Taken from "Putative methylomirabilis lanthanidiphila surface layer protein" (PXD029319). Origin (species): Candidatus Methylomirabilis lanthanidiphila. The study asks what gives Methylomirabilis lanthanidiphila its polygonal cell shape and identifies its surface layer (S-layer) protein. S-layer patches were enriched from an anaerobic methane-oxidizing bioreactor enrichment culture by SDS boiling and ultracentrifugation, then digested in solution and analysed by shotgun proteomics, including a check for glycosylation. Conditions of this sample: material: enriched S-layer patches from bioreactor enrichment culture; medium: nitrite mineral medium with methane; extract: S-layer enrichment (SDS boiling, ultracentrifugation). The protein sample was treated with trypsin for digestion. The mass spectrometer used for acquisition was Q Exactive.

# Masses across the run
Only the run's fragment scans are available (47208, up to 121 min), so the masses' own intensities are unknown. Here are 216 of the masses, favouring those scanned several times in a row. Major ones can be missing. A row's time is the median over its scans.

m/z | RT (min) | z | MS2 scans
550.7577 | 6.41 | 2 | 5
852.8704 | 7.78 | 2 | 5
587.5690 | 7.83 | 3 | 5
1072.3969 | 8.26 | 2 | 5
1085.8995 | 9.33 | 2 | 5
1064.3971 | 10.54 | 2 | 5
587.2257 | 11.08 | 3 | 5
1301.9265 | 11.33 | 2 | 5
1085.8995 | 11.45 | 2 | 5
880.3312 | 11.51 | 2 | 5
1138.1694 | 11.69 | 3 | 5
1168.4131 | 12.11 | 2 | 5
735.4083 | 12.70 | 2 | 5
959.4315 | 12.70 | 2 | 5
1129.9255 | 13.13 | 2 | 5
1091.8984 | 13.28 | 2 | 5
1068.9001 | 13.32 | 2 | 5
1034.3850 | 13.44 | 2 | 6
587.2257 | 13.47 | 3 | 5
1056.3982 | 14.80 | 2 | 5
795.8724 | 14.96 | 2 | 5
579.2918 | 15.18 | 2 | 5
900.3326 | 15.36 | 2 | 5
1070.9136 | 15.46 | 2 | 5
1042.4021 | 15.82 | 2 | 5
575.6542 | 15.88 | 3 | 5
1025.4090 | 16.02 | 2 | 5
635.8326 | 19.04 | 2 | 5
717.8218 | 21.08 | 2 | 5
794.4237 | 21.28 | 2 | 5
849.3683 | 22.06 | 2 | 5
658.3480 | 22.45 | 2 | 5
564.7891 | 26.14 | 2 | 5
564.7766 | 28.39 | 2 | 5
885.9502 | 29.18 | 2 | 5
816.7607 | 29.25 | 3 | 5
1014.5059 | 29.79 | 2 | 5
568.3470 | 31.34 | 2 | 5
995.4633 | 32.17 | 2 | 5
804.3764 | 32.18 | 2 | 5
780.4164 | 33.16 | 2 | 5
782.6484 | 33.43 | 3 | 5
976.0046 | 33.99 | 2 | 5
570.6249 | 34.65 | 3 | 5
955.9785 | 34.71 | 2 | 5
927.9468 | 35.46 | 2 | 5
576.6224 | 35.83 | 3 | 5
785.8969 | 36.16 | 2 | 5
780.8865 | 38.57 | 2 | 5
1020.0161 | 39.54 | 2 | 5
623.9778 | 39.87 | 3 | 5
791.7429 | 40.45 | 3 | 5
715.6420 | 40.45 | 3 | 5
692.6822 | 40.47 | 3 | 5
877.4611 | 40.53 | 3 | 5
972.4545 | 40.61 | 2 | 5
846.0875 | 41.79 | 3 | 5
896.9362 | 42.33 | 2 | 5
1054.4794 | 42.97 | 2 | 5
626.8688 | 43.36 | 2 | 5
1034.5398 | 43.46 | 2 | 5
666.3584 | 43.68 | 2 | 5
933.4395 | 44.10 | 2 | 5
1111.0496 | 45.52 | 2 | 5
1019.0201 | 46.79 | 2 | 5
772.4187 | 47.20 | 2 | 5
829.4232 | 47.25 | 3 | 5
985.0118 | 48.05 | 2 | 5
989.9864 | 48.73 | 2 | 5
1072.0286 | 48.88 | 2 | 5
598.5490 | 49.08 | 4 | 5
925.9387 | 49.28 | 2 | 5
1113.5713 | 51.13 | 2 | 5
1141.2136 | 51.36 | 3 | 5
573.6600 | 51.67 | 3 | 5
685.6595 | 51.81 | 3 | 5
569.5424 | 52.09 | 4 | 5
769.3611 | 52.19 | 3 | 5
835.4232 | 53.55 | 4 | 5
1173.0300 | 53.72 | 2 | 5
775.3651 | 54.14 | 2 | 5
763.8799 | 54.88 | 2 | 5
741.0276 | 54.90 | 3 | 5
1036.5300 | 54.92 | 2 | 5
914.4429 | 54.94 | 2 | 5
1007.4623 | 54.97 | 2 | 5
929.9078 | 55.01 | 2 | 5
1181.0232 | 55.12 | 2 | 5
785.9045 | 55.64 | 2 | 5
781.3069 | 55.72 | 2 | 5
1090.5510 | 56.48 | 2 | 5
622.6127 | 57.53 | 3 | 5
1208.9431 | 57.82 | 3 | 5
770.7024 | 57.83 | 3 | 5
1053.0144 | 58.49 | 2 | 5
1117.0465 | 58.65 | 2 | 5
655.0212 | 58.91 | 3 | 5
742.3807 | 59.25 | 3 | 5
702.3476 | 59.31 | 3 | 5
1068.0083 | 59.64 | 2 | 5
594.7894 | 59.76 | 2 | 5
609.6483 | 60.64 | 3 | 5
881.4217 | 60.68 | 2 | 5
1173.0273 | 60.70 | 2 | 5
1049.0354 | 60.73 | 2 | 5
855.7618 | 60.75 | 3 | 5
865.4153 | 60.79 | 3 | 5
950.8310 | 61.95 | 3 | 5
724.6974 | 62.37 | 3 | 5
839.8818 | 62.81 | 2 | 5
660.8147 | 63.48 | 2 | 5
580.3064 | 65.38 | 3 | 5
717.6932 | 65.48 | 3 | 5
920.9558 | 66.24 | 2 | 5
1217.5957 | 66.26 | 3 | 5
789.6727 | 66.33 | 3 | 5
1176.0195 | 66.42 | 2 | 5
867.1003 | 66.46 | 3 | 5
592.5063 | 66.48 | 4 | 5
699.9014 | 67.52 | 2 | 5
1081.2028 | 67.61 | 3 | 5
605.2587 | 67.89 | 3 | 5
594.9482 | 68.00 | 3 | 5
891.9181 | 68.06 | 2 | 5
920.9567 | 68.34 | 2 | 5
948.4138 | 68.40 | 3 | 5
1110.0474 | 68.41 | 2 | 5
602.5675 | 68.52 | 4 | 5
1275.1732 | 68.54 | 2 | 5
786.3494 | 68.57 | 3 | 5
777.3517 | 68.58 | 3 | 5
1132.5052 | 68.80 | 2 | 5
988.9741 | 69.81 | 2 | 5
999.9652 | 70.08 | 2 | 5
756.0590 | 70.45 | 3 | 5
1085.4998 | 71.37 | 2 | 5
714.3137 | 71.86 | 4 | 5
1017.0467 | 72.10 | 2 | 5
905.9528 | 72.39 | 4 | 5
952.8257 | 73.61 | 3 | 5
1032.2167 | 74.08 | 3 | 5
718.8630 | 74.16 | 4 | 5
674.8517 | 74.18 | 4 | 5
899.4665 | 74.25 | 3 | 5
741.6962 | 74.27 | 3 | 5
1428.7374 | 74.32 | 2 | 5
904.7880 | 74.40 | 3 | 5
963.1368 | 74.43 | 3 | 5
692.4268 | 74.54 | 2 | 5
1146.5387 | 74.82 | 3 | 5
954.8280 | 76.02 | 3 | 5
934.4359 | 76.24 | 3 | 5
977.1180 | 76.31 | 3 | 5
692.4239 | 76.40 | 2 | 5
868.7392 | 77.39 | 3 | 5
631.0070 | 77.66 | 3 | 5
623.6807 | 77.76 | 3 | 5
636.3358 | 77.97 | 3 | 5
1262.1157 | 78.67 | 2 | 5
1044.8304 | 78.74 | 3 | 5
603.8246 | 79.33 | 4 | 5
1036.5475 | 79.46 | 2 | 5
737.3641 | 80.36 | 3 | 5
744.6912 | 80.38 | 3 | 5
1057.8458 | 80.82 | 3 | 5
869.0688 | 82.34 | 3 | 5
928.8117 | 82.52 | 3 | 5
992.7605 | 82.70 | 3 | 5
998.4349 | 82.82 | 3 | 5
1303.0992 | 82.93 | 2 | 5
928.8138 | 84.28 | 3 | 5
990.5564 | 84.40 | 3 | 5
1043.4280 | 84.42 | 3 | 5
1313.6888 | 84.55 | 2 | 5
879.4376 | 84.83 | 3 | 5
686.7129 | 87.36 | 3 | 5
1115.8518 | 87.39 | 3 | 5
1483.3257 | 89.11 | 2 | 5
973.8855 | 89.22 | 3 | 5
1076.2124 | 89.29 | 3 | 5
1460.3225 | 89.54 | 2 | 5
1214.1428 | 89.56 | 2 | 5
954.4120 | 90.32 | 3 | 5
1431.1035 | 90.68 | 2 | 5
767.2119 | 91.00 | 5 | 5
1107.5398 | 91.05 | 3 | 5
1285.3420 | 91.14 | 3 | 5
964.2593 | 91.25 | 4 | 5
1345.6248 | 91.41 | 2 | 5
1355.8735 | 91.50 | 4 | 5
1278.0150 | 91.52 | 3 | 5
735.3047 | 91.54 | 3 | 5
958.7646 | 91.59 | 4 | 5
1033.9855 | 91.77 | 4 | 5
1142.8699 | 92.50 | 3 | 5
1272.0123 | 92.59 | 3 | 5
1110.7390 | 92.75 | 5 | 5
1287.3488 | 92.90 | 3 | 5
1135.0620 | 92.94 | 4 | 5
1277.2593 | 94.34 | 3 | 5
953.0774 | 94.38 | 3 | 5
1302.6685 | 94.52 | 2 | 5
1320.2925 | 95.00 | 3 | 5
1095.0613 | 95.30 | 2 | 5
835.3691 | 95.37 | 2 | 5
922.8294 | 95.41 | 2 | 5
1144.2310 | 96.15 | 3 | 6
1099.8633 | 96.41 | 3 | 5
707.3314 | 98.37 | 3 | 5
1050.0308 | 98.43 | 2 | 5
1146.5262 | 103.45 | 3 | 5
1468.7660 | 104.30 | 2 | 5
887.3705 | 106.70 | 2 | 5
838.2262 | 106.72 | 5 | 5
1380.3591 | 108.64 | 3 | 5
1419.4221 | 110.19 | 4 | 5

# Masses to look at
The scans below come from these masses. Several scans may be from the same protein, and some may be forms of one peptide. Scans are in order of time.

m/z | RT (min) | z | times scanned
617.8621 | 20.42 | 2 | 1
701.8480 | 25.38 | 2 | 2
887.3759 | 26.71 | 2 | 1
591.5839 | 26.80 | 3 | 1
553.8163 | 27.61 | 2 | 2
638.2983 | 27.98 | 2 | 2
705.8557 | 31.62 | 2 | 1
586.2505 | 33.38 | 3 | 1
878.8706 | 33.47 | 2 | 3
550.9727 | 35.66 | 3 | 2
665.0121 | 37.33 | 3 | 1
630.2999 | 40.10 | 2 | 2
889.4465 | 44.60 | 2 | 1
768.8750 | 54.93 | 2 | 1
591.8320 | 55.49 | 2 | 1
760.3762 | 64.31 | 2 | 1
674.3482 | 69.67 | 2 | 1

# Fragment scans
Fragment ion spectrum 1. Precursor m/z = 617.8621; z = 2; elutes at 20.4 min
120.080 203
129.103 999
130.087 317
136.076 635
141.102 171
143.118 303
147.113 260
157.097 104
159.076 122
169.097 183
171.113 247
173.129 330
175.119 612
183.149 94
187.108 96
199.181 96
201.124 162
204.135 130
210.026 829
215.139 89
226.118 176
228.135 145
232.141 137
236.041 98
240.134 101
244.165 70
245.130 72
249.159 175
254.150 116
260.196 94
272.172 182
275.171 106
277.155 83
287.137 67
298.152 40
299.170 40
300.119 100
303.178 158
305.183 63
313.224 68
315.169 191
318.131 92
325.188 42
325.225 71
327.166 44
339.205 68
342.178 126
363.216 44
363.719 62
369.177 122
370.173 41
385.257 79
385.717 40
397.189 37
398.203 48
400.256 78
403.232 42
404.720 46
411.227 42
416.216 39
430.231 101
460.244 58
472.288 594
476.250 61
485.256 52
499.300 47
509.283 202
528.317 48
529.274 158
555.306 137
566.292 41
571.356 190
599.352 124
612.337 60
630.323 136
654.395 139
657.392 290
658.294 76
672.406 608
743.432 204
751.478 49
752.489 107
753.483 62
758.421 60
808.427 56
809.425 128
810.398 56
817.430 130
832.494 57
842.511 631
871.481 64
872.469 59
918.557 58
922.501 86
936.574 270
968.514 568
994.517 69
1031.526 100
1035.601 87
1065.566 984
Identified fragments:
129.103  y1-H2O
130.087  y1-NH3
136.076  imm(Y)
147.113  y1
187.108  y2-NH3
204.135  y2
275.171  y3
313.224  b3
403.232  y4
566.292  y5
809.425  y8
832.494  b8
922.501  y9
Proposed sequence: KAILTAAYQAGK
Assignment confidence: very likely, 90%
Competing matches: none in contention
From: YtxH-like protein (MELA_02809, A0A564ZMT9)

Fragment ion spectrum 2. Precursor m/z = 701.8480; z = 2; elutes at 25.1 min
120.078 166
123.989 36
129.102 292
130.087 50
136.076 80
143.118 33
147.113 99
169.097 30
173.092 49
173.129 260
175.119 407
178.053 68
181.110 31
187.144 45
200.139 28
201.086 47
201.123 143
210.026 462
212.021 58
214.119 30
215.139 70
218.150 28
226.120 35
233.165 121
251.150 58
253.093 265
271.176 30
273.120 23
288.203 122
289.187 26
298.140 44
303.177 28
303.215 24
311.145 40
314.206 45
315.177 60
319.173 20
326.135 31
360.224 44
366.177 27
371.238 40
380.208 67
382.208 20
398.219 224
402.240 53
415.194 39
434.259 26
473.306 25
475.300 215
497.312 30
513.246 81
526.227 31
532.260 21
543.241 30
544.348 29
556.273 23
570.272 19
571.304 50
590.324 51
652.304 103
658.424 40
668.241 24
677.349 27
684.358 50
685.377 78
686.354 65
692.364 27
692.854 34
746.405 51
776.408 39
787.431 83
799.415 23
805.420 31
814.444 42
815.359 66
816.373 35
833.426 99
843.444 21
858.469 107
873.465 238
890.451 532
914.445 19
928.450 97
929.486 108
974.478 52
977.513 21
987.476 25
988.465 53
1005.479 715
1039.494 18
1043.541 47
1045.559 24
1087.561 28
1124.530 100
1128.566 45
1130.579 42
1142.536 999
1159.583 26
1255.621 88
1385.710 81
Identified fragments:
120.078  imm(F)
173.092  internal-AT
175.119  y1
233.165  a2
251.150  internal-LH
253.093  internal-HD
303.215  y2
366.177  internal-LHD
380.208  b3-H2O
398.219  b3
475.300  y4
513.246  b4
570.272  b5
590.324  y5
776.408  y6
833.426  y7
890.451  y8
987.476  y9-H2O
1005.479  y9
1124.530  y10-H2O
1142.536  y10
1255.621  y11
Proposed sequence: FLHDGGWDATKR
Assignment confidence: near certain, 99%
Competing matches: none in contention
From: Nitrite reductase (MELA_00586, A0A564ZFX2)

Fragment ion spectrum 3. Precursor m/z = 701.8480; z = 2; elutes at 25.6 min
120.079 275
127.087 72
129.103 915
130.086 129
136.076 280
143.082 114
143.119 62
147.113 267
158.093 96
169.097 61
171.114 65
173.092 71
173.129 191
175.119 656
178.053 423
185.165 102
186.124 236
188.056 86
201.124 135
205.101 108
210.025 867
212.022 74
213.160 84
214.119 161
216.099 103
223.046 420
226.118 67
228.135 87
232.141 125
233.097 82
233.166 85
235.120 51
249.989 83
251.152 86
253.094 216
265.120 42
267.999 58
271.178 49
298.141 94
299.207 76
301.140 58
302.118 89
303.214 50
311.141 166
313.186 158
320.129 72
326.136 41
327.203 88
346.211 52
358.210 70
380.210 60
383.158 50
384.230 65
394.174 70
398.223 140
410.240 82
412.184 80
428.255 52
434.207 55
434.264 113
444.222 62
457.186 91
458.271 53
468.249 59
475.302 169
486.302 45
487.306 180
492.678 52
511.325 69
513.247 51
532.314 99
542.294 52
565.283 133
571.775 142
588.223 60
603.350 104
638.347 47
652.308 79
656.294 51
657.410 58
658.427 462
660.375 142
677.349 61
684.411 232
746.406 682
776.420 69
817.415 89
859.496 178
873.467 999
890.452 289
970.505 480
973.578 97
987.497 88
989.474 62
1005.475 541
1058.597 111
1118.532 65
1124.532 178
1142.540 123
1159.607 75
Same precursor as scan 2 and at about the same time. Recurring here: scan 2's b4, y1, y2, y4, y6, y8, y9 and y10.
Identified fragments:
120.079  imm(F)
158.093  y1-NH3
175.119  y1
233.166  a2
303.214  y2
380.210  b3-H2O
398.223  b3
458.271  y4-NH3
475.302  y4
513.247  b4
571.775  y10²⁺
776.420  y6
890.452  y8
1005.475  y9
1124.532  y10-H2O
1142.540  y10
Proposed sequence: FLHDGGWDATKR
Assignment confidence: near certain, 99%
Competing matches: none in contention
From: Nitrite reductase (MELA_00586, A0A564ZFX2)

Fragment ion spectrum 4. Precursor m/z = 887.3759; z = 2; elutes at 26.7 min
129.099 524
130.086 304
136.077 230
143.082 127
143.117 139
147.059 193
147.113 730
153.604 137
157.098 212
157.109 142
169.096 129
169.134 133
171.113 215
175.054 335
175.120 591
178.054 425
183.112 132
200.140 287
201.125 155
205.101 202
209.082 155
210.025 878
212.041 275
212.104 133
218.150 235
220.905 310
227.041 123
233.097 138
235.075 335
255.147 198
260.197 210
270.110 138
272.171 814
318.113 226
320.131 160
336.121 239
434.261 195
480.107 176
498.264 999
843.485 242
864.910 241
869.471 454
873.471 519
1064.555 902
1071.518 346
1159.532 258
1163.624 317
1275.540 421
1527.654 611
Identified fragments:
136.077  imm(Y)
157.109  y1-H2O
175.120  y1
235.075  b2
255.147  y2-NH3
272.171  y2
318.113  b3-H2O
336.121  b3
498.264  y4
1159.532  y9
Proposed sequence: SM(+15.99)TYDTMEYHPEPR via the M+1 peak
Assignment confidence: likely, 65%
Competing matches: none in contention
From: Nitrite reductase (MELA_00586, A0A564ZFX2), if the peptide is right

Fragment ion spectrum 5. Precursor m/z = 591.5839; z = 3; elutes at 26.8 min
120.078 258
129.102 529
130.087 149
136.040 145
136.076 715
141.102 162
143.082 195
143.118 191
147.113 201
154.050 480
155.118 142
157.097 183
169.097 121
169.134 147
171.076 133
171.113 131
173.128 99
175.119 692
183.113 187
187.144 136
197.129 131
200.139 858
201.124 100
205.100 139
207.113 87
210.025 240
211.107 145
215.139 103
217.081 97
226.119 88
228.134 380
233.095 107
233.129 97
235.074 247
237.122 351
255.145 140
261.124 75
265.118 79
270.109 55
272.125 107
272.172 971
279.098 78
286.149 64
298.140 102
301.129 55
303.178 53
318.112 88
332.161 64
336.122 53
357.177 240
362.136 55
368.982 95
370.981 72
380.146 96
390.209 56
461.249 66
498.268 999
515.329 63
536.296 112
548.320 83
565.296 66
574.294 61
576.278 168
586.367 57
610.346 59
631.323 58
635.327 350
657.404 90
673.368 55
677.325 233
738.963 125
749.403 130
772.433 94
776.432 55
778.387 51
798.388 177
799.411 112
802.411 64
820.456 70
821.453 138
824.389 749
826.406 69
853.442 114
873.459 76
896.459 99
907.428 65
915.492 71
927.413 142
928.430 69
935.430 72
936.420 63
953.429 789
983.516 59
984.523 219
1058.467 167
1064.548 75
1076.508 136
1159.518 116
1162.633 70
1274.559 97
Identified fragments:
136.076  imm(Y)
171.076  b2-CH4SO
175.119  y1
235.074  b2
255.145  y2-NH3
272.125  b3-CH4SO
272.172  y2
318.112  b3-H2O
336.122  b3
362.136  internal-TME
380.146  internal-TYD
498.268  y4
635.327  y5
798.388  y6
1058.467  y8
1159.518  y9
1274.559  y10
Proposed sequence: SM(+15.99)TYDTMEYHPEPR
Assignment confidence: near certain, 99%
Competing matches: none in contention
From: Nitrite reductase (MELA_00586, A0A564ZFX2)

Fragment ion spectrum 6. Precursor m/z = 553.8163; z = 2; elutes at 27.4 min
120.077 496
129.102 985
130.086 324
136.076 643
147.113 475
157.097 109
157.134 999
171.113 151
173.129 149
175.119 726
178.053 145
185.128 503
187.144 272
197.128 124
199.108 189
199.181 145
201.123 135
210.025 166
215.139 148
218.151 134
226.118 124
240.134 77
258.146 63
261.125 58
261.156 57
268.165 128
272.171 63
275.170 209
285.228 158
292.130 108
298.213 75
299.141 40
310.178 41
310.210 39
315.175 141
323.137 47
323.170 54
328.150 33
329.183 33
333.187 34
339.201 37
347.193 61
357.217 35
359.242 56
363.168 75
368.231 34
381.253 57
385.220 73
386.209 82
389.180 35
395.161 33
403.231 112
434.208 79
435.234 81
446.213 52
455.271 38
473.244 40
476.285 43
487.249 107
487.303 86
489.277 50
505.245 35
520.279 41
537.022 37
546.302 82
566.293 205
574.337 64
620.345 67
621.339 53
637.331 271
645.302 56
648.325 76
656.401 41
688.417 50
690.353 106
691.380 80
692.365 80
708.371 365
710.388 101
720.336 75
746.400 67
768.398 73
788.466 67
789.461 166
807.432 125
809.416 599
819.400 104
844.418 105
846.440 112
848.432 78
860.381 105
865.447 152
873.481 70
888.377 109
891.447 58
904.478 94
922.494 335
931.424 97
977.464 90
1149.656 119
Compared with scan 1, the neutral mass is about 128.09 Da lighter. Shared peaks include that scan's y1, y3, y4, y5, y8 and y9. Shifted by that mass: scan 1's b3 to 185.128 (b2 here).
Identified fragments:
129.102  y1-H2O
130.086  y1-NH3
136.076  imm(Y)
147.113  y1
157.134  a2
185.128  b2
258.146  y3-NH3
275.170  y3
298.213  b3
363.168  internal-AYQ
381.253  b4-H2O
385.220  y4-H2O
403.231  y4
566.293  y5
637.331  y6
708.371  y7
809.416  y8
922.494  y9
Proposed sequence: AILTAAYQAGK
Assignment confidence: very likely, 95%
Competing matches: none in contention
From: YtxH-like protein (MELA_02809, A0A564ZMT9)

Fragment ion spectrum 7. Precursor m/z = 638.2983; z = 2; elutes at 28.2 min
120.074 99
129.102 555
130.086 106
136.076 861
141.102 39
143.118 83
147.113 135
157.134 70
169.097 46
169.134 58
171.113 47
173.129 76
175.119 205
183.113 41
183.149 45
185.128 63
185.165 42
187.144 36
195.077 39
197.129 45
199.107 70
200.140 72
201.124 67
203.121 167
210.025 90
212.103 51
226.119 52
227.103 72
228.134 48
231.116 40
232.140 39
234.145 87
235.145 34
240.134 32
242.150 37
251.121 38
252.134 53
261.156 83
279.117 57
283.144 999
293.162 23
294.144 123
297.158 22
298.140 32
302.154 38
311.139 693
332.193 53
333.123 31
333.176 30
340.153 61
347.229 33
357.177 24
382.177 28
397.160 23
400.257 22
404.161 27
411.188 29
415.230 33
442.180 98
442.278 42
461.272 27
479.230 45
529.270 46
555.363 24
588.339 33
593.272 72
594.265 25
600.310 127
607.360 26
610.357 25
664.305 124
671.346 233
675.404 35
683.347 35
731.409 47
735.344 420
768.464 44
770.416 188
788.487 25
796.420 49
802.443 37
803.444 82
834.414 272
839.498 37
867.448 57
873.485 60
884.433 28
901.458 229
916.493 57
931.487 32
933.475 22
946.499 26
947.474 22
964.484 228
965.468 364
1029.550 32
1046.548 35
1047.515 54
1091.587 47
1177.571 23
Identified fragments:
129.102  y1-H2O
130.086  y1-NH3
136.076  imm(Y)
143.118  internal-VA-CO
147.113  y1
171.113  internal-VA
203.121  internal-MV-CO
231.116  internal-MV
242.150  internal-VAA
251.121  internal-FM-CO
261.156  y2
279.117  internal-FM
283.144  a2
302.154  internal-MVA
311.139  b2
332.193  y3
333.123  internal-ANM(+15.99)
404.161  internal-AANM(+15.99)
415.230  y4-CH4SO
442.180  b3
479.230  y4
529.270  y5-CH4SO
593.272  y5
600.310  y6-CH4SO
664.305  y6
671.346  y7-CH4SO
735.344  y7
770.416  y8-CH4SO
834.414  y8
901.458  y9-CH4SO
Proposed sequence: YFMVAANM(+15.99)ANK
Assignment confidence: near certain, 99%
Competing matches: none in contention
From: Nitrite reductase (MELA_00586, A0A564ZFX2)

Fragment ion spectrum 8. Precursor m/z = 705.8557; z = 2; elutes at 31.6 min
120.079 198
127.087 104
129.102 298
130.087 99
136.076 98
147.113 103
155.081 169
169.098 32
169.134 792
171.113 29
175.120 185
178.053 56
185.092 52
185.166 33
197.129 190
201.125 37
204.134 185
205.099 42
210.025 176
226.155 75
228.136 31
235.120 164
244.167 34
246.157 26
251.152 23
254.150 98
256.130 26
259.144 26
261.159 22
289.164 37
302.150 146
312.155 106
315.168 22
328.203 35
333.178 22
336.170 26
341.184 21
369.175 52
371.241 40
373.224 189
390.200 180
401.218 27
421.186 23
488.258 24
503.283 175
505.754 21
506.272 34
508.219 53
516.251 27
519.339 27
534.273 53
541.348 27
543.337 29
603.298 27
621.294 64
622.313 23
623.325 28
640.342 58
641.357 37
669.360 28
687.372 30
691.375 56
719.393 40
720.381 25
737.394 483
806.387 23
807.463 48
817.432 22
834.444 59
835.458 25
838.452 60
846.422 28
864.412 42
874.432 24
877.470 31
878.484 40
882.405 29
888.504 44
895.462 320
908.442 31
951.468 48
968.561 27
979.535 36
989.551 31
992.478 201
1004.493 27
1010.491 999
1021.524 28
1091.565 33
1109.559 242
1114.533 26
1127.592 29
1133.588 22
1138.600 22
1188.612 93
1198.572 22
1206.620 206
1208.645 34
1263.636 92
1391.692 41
Identified fragments:
120.079  imm(F)
127.087  internal-GP-CO
129.102  y1-H2O
130.087  y1-NH3
147.113  y1
155.081  internal-GP
169.134  internal-PV-CO
171.113  internal-LG
197.129  internal-PV
204.134  y2
205.099  b2
235.120  internal-PH
251.152  internal-HL
254.150  internal-GPV
256.130  internal-GTP
302.150  b3
312.155  internal-PVN(+0.98)
315.168  y3-H2O
333.178  y3
336.170  internal-TPH
369.175  internal-GPVN(+0.98)
373.224  a4
390.200  y4
401.218  b4
503.283  y5
505.754  y10²⁺
516.251  b5
623.325  y6-NH3
640.342  y6
719.393  y7-H2O
737.394  y7
838.452  y8
895.462  y9
992.478  y10-H2O
1004.493  b10-NH3
1010.491  y10
1021.524  b10
1091.565  y11-H2O
1109.559  y11
1188.612  y12-H2O
1206.620  y12
1263.636  y13
Proposed sequence: FGPVN(+0.98)GTPHLGEGK
Assignment confidence: near certain, 99%
Competing matches: none in contention
From: Nitrite reductase (MELA_00586, A0A564ZFX2)

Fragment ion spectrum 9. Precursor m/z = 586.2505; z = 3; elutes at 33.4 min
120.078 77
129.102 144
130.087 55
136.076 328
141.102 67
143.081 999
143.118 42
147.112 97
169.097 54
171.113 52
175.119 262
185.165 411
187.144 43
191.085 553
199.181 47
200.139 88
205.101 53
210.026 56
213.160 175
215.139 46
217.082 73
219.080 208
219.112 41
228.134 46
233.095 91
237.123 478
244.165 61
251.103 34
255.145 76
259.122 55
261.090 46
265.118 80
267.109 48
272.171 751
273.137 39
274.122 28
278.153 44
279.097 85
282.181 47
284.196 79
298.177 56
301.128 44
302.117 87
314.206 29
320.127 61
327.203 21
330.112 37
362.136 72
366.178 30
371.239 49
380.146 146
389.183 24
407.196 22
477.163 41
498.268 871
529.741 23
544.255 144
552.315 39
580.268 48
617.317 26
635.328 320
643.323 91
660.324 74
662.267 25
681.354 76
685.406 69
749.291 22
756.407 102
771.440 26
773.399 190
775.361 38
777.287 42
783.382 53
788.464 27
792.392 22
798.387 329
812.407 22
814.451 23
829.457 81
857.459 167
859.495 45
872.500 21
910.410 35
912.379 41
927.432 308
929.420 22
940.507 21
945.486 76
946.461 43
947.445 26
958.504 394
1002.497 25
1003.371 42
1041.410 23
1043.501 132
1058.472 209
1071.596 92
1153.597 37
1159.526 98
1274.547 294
Against scan 5, the neutral mass is about 16.00 Da lighter. The peaks in common include that scan's y1, y2, y4, y5, y6, y8, y9 and y10. Moved by the same mass: scan 5's b2 to 219.080, b3 to 320.127.
Identified fragments:
136.076  imm(Y)
175.119  y1
191.085  a2
205.101  internal-MT-CO
217.082  internal-DT
219.080  b2
233.095  internal-MT
237.123  internal-TY-CO
251.103  internal-YD-CO
255.145  y2-NH3
261.090  internal-ME
265.118  internal-TY
272.171  y2
273.137  internal-YH-CO
279.097  internal-YD
301.128  internal-YH
302.117  b3-H2O
320.127  b3
362.136  internal-TME
380.146  internal-TYD
477.163  internal-DTME
498.268  y4
529.741  y8²⁺
580.268  y9²⁺
617.317  y5-H2O
635.328  y5
798.387  y6
910.410  y7-NH3
927.432  y7
1058.472  y8
1159.526  y9
1274.547  y10
Proposed sequence: SMTYDTMEYHPEPR
Assignment confidence: near certain, 99%
Competing matches: none in contention
From: Nitrite reductase (MELA_00586, A0A564ZFX2)

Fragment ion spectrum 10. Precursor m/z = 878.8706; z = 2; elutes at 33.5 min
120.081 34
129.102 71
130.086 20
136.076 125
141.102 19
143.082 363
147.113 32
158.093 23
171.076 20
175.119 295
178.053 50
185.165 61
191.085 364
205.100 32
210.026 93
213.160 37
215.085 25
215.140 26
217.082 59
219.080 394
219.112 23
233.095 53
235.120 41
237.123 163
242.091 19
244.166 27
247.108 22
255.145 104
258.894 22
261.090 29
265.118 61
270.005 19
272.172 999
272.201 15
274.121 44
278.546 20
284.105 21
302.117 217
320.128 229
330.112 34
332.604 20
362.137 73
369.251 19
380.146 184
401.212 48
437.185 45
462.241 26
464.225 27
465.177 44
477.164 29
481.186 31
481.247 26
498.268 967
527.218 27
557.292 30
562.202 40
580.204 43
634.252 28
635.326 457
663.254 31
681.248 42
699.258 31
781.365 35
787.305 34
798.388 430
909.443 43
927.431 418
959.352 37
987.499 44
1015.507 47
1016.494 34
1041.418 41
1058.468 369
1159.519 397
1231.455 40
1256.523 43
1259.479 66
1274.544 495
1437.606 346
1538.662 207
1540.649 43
The same neutral mass as scan 9, in a different charge state and at about the same time. Shared peaks include scan 9's y2, y4, y5, y6, y7, y8, y9 and y10.
Identified fragments:
136.076  imm(Y)
158.093  y1-NH3
175.119  y1
191.085  a2
205.100  internal-MT-CO
215.085  internal-MT-H2O
217.082  internal-DT
219.080  b2
233.095  internal-MT
235.120  internal-HP
237.123  internal-TY-CO
247.108  internal-TY-H2O
255.145  y2-NH3
261.090  internal-ME
265.118  internal-TY
272.172  y2
302.117  b3-H2O
320.128  b3
362.137  internal-TME
380.146  internal-TYD
401.212  y3
464.225  y7²⁺
465.177  b4-H2O
477.164  internal-DTME
481.247  y4-NH3
498.268  y4
580.204  b5-H2O
635.326  y5
681.248  b6-H2O
699.258  b6
781.365  y6-NH3
798.388  y6
927.431  y7
959.352  b8
1058.468  y8
1159.519  y9
1256.523  y10-H2O
1259.479  b10
1274.544  y10
1437.606  y11
1538.662  y12
Proposed sequence: SMTYDTMEYHPEPR
Assignment confidence: near certain, 99%
Competing matches: none in contention
From: Nitrite reductase (MELA_00586, A0A564ZFX2)

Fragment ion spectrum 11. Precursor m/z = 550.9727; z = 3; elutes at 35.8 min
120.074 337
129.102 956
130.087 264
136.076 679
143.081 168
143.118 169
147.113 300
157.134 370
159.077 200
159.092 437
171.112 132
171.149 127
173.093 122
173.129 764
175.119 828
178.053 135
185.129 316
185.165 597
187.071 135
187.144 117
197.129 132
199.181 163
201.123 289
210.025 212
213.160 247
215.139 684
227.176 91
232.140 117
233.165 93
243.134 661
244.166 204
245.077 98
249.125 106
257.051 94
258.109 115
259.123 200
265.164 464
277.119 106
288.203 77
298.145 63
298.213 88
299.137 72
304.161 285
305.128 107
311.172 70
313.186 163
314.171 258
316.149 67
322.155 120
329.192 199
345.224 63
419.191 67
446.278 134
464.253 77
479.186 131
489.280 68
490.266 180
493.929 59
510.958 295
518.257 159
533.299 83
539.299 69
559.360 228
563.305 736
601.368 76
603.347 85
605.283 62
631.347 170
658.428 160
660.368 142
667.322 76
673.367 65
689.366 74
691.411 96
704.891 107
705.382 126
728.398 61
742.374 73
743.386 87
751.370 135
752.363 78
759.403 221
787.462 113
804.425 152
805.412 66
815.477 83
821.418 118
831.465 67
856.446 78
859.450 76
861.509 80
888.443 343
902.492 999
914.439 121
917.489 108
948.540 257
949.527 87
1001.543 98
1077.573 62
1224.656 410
Identified fragments:
175.119  y1
215.139  a2
232.140  y2
243.134  b2
314.171  b3
329.192  y3
539.299  y10²⁺
563.305  y5
660.368  y12-H2O²⁺
691.411  y6
704.891  y13²⁺
787.462  y7-NH3
861.509  y8
948.540  y9
1077.573  y10
1224.656  y11
Proposed sequence: LEAIFESGIKPHPGR
Assignment confidence: near certain, 99%
Competing matches: none in contention
From: Nitrite reductase (MELA_00586, A0A564ZFX2)

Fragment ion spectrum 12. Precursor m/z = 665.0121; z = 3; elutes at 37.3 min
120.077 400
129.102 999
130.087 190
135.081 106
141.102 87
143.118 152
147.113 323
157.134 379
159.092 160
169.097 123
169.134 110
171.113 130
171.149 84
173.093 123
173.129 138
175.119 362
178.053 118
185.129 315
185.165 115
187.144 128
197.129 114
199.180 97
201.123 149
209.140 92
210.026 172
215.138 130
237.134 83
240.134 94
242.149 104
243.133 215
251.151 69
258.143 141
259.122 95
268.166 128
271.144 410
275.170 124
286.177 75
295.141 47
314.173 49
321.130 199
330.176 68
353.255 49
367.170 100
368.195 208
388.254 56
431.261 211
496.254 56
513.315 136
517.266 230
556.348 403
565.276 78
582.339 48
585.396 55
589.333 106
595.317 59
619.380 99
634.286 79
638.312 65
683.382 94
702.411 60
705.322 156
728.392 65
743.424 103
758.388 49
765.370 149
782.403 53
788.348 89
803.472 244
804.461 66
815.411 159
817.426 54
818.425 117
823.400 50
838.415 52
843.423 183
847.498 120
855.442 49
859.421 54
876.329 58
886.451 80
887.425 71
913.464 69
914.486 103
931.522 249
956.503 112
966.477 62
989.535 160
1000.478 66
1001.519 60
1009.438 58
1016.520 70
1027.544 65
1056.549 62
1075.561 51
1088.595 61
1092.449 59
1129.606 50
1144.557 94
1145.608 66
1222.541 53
Identified fragments:
129.102  y1-H2O
130.087  y1-NH3
147.113  y1
159.092  imm(W)
258.143  y2-NH3
275.170  y2
330.176  b3
388.254  y3
556.348  y5
728.392  y7
843.423  y8
956.503  y9
966.477  b8
1027.544  y10
Proposed sequence: SKNVWVDHALN(+0.98)GDPAIQK
Assignment confidence: near certain, 99%
Competing matches: none in contention
From: Nitrite reductase (MELA_00586, A0A564ZFX2)

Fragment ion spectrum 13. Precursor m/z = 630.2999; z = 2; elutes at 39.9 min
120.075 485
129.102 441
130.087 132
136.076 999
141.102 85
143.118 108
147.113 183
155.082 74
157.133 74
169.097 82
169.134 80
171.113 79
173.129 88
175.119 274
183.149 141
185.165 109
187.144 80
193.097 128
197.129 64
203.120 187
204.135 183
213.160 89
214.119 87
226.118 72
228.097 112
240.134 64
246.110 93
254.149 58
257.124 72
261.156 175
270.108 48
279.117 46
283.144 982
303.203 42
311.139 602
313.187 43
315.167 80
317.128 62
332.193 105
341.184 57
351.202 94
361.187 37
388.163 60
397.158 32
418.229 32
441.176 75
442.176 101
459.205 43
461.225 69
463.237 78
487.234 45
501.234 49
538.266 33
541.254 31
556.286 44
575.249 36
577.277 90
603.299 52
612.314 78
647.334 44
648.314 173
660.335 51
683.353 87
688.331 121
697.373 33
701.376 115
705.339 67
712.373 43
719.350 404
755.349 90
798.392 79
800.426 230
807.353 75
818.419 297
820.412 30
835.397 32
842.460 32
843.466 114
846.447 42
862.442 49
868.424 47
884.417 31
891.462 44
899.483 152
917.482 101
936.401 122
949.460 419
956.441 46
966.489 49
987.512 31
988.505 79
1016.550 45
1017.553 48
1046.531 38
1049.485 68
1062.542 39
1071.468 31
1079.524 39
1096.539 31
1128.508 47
Against scan 7, the neutral mass is about 16.00 Da lighter. Recurring here: that scan's b2, b3, y1, y2 and y3. Moved by the same mass: that scan's y4 to 463.237, y5 to 577.277, y6 to 648.314, y7 to 719.350, y8 to 818.419.
Identified fragments:
129.102  y1-H2O
130.087  y1-NH3
136.076  imm(Y)
143.118  internal-VA-CO
147.113  y1
171.113  internal-VA
257.124  internal-AAN
261.156  y2
279.117  internal-FM
283.144  a2
311.139  b2
315.167  y3-NH3
317.128  internal-ANM
332.193  y3
388.163  internal-AANM
442.176  b3
463.237  y4
541.254  b4
577.277  y5
648.314  y6
719.350  y7
818.419  y8
949.460  y9
Proposed sequence: YFMVAANMANK
Assignment confidence: near certain, 99%
Competing matches: none in contention
From: Nitrite reductase (MELA_00586, A0A564ZFX2)

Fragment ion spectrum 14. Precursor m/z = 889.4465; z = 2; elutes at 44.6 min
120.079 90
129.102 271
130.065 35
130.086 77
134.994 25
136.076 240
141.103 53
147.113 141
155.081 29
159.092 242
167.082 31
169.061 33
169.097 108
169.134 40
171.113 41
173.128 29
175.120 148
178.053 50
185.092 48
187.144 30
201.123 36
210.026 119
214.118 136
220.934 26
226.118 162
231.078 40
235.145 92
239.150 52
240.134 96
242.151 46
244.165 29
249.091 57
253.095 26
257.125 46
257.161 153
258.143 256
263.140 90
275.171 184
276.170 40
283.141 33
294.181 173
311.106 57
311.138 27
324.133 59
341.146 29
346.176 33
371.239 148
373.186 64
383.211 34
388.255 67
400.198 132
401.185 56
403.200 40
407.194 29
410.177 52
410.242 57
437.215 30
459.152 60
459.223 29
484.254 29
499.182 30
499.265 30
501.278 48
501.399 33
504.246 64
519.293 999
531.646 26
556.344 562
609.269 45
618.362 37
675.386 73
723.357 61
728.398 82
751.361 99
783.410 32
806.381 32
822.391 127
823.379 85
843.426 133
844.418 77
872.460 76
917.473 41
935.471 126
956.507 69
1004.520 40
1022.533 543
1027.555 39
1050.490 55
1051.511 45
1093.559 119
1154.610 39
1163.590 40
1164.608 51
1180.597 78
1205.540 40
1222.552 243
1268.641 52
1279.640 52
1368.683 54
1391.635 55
Against scan 12, the neutral mass is about 215.14 Da lighter. Shared peaks include that scan's y1, y2, y3, y5, y7, y8, y9 and y10.
Identified fragments:
129.102  y1-H2O
130.086  y1-NH3
147.113  y1
159.092  imm(W)
214.118  b2
257.161  y2-H2O
258.143  y2-NH3
275.171  y2
324.133  internal-DHA
341.146  internal-GDPA
388.255  y3
400.198  b3
401.185  internal-WVD
410.242  internal-PAIQ
437.215  internal-DHAL
499.265  b4
556.344  y5
723.357  a6
728.398  y7
751.361  b6
822.391  b7
843.426  y8
917.473  b8-H2O
935.471  b8
956.507  y9
1027.555  y10
1050.490  b9
1164.608  y11
1205.540  b11-NH3
1222.552  b11
1279.640  y12
Proposed sequence: NVWVDHALN(+0.98)GDPAIQK
Assignment confidence: near certain, 99%
Competing matches: none in contention
From: Nitrite reductase (MELA_00586, A0A564ZFX2)

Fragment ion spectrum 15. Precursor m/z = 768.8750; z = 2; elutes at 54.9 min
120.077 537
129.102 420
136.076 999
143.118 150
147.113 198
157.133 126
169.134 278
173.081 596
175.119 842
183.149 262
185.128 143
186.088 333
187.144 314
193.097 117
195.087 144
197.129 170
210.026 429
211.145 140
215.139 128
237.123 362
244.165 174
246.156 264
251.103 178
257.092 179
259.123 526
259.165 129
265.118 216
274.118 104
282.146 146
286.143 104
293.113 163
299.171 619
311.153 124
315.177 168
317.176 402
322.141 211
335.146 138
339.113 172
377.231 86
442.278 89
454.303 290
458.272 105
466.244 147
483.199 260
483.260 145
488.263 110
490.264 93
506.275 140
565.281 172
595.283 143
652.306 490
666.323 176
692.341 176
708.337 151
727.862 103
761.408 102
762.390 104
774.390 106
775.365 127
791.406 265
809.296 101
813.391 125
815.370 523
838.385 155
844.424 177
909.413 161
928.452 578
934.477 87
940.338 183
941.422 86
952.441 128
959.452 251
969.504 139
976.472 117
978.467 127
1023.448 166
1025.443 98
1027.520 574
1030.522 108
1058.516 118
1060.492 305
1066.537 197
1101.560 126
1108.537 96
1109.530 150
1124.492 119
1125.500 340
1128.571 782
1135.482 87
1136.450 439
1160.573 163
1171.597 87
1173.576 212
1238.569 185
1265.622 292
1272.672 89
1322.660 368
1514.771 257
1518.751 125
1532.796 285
Identified fragments:
175.119  y1
186.088  b2
246.156  y2
282.146  b3-NH3
299.171  b3
442.278  y4-CH4SO
488.263  y4-H2O
506.275  y4
708.337  y6
1023.448  y9
1060.492  y10-CH4SO
1124.492  y10
1125.500  y10 isotope
1173.576  y11-CH4SO
Proposed sequence: QGILTDAESDLM(+15.99)AR via the M+1 peak
Assignment confidence: very likely, 85%
Competing matches: none in contention
From: Nitrite reductase (MELA_00586, A0A564ZFX2)

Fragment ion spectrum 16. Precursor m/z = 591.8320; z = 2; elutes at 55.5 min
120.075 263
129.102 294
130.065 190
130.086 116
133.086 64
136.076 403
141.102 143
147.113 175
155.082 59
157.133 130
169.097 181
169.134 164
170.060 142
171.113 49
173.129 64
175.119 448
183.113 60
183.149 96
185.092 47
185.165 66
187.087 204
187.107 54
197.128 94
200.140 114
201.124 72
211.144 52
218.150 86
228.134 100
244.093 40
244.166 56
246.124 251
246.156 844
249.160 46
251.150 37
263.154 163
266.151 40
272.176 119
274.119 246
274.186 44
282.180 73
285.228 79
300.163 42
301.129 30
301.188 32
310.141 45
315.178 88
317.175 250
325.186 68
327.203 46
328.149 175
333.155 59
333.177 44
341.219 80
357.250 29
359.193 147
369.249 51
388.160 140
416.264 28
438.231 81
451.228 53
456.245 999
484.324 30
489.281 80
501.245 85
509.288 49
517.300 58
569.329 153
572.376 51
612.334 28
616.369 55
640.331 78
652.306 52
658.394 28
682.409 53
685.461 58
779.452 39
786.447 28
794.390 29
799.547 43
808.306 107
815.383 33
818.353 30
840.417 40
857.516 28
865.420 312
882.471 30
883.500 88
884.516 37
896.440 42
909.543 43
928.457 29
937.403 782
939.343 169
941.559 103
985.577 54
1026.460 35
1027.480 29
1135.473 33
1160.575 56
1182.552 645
Identified fragments:
129.102  y1-H2O
130.086  y1-NH3
147.113  y1
246.124  a2
274.119  b2
310.141  internal-PPD
341.219  internal-NLI
359.193  y3
388.160  b3
438.231  y4-H2O
456.245  y4
501.245  b4
569.329  y5
682.409  y6
909.543  y8
Proposed sequence: SWNLIIPPDK
Assignment confidence: very likely, 95%
Competing matches: none in contention
From: Nitrite reductase (MELA_00586, A0A564ZFX2)

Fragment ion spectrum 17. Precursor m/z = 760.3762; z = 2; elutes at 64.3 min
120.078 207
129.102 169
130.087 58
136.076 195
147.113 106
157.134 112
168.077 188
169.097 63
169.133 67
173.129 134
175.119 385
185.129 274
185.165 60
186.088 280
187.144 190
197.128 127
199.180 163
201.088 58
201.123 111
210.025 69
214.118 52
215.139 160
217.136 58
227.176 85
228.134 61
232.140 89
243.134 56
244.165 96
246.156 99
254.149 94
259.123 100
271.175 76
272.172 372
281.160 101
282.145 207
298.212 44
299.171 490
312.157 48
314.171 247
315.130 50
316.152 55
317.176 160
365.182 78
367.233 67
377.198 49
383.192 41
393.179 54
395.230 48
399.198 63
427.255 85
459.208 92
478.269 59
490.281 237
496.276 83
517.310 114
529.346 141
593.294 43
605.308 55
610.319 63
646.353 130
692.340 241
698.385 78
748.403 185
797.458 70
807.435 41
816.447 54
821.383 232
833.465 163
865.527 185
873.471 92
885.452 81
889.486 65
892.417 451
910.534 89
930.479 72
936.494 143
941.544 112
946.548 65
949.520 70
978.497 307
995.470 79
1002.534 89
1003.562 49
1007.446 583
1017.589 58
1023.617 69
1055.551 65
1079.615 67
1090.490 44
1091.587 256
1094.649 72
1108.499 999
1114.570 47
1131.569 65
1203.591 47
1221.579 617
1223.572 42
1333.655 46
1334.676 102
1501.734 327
Identified fragments:
168.077  b2-H2O
175.119  y1
186.088  b2
187.144  internal-LT-CO
197.128  internal-LT-H2O
199.180  internal-IL-CO
201.088  internal-AE
215.139  internal-LT
227.176  internal-IL
246.156  y2
271.175  a3
281.160  b3-H2O
282.145  b3-NH3
299.171  b3
316.152  internal-SDL
377.198  y3
395.230  b4-NH3
490.281  y4
496.276  b5-NH3
605.308  y5
610.319  b6-H2O
692.340  y6
821.383  y7
892.417  y8
1007.446  y9
1090.490  y10-H2O
1108.499  y10
1221.579  y11
Proposed sequence: QGILTDAESDLMAR
Assignment confidence: near certain, 99%
Competing matches: none in contention
From: Nitrite reductase (MELA_00586, A0A564ZFX2)

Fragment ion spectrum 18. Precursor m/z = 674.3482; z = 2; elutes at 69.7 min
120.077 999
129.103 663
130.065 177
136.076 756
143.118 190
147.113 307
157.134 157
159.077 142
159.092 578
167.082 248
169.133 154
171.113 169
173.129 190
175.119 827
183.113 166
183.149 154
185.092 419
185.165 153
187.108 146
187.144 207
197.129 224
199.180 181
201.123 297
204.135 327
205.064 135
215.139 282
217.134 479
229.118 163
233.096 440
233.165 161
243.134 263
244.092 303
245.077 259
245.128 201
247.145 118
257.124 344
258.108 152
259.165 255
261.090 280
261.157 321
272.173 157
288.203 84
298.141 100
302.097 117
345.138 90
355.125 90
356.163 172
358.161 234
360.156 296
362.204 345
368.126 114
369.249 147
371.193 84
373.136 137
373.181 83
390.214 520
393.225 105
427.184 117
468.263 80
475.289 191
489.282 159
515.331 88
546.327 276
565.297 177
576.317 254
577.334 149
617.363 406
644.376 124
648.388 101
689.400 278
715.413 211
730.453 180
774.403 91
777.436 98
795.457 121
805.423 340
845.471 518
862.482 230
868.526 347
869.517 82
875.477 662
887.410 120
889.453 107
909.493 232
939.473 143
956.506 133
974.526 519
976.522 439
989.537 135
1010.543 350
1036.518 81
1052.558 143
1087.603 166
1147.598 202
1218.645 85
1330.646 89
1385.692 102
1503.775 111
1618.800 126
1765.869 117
Identified fragments:
129.103  y1-H2O
147.113  y1
159.092  imm(W)
187.108  y2-NH3
204.135  y2
244.092  b3
345.138  a4
355.125  b4-H2O
373.136  b4
390.214  y3
489.282  y4
576.317  y5
689.400  y6
875.477  y7
Proposed sequence: AGDEVWISVWGK via the M+1 peak
Assignment confidence: near certain, 99%
Competing matches: none in contention
From: Nitrite reductase (MELA_00586, A0A564ZFX2)

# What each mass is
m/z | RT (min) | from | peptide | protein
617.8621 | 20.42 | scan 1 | KAILTAAYQAGK | YtxH-like protein (A0A564ZMT9)
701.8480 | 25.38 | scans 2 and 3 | FLHDGGWDATKR | Nitrite reductase (A0A564ZFX2)
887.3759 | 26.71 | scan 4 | SM(+15.99)TYDTMEYHPEPR via the M+1 peak (uncertain) | Nitrite reductase (A0A564ZFX2), if the peptide is right
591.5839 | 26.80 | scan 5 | SM(+15.99)TYDTMEYHPEPR | Nitrite reductase (A0A564ZFX2)
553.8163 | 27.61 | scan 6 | AILTAAYQAGK | YtxH-like protein (A0A564ZMT9)
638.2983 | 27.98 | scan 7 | YFMVAANM(+15.99)ANK | Nitrite reductase (A0A564ZFX2)
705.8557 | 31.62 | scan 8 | FGPVN(+0.98)GTPHLGEGK | Nitrite reductase (A0A564ZFX2)
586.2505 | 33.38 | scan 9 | SMTYDTMEYHPEPR | Nitrite reductase (A0A564ZFX2)
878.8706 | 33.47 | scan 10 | SMTYDTMEYHPEPR | Nitrite reductase (A0A564ZFX2)
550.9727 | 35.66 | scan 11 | LEAIFESGIKPHPGR | Nitrite reductase (A0A564ZFX2)
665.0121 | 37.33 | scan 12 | SKNVWVDHALN(+0.98)GDPAIQK | Nitrite reductase (A0A564ZFX2)
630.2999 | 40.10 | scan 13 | YFMVAANMANK | Nitrite reductase (A0A564ZFX2)
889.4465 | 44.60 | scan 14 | NVWVDHALN(+0.98)GDPAIQK | Nitrite reductase (A0A564ZFX2)
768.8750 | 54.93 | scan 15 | QGILTDAESDLM(+15.99)AR via the M+1 peak | Nitrite reductase (A0A564ZFX2)
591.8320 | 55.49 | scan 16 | SWNLIIPPDK | Nitrite reductase (A0A564ZFX2)
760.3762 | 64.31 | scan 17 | QGILTDAESDLMAR | Nitrite reductase (A0A564ZFX2)
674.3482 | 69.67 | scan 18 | AGDEVWISVWGK via the M+1 peak | Nitrite reductase (A0A564ZFX2)

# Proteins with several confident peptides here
- Scans 1 and 6: 2 peptides of YtxH-like protein (MELA_02809, A0A564ZMT9). These scans cover residues 79-90 of its 103 residues.
- Scans 2, 3, 5, 7, 8, 9, 10, 11, 12, 13, 14, 15, 16, 17 and 18: 10 peptides of Nitrite reductase (MELA_00586, A0A564ZFX2). These scans cover residues 98-111, 131-140, 276-289, 333-355, 366-380, 389-402, 440-457 and 490-501 of its 544 residues. Scan 4 may belong here too.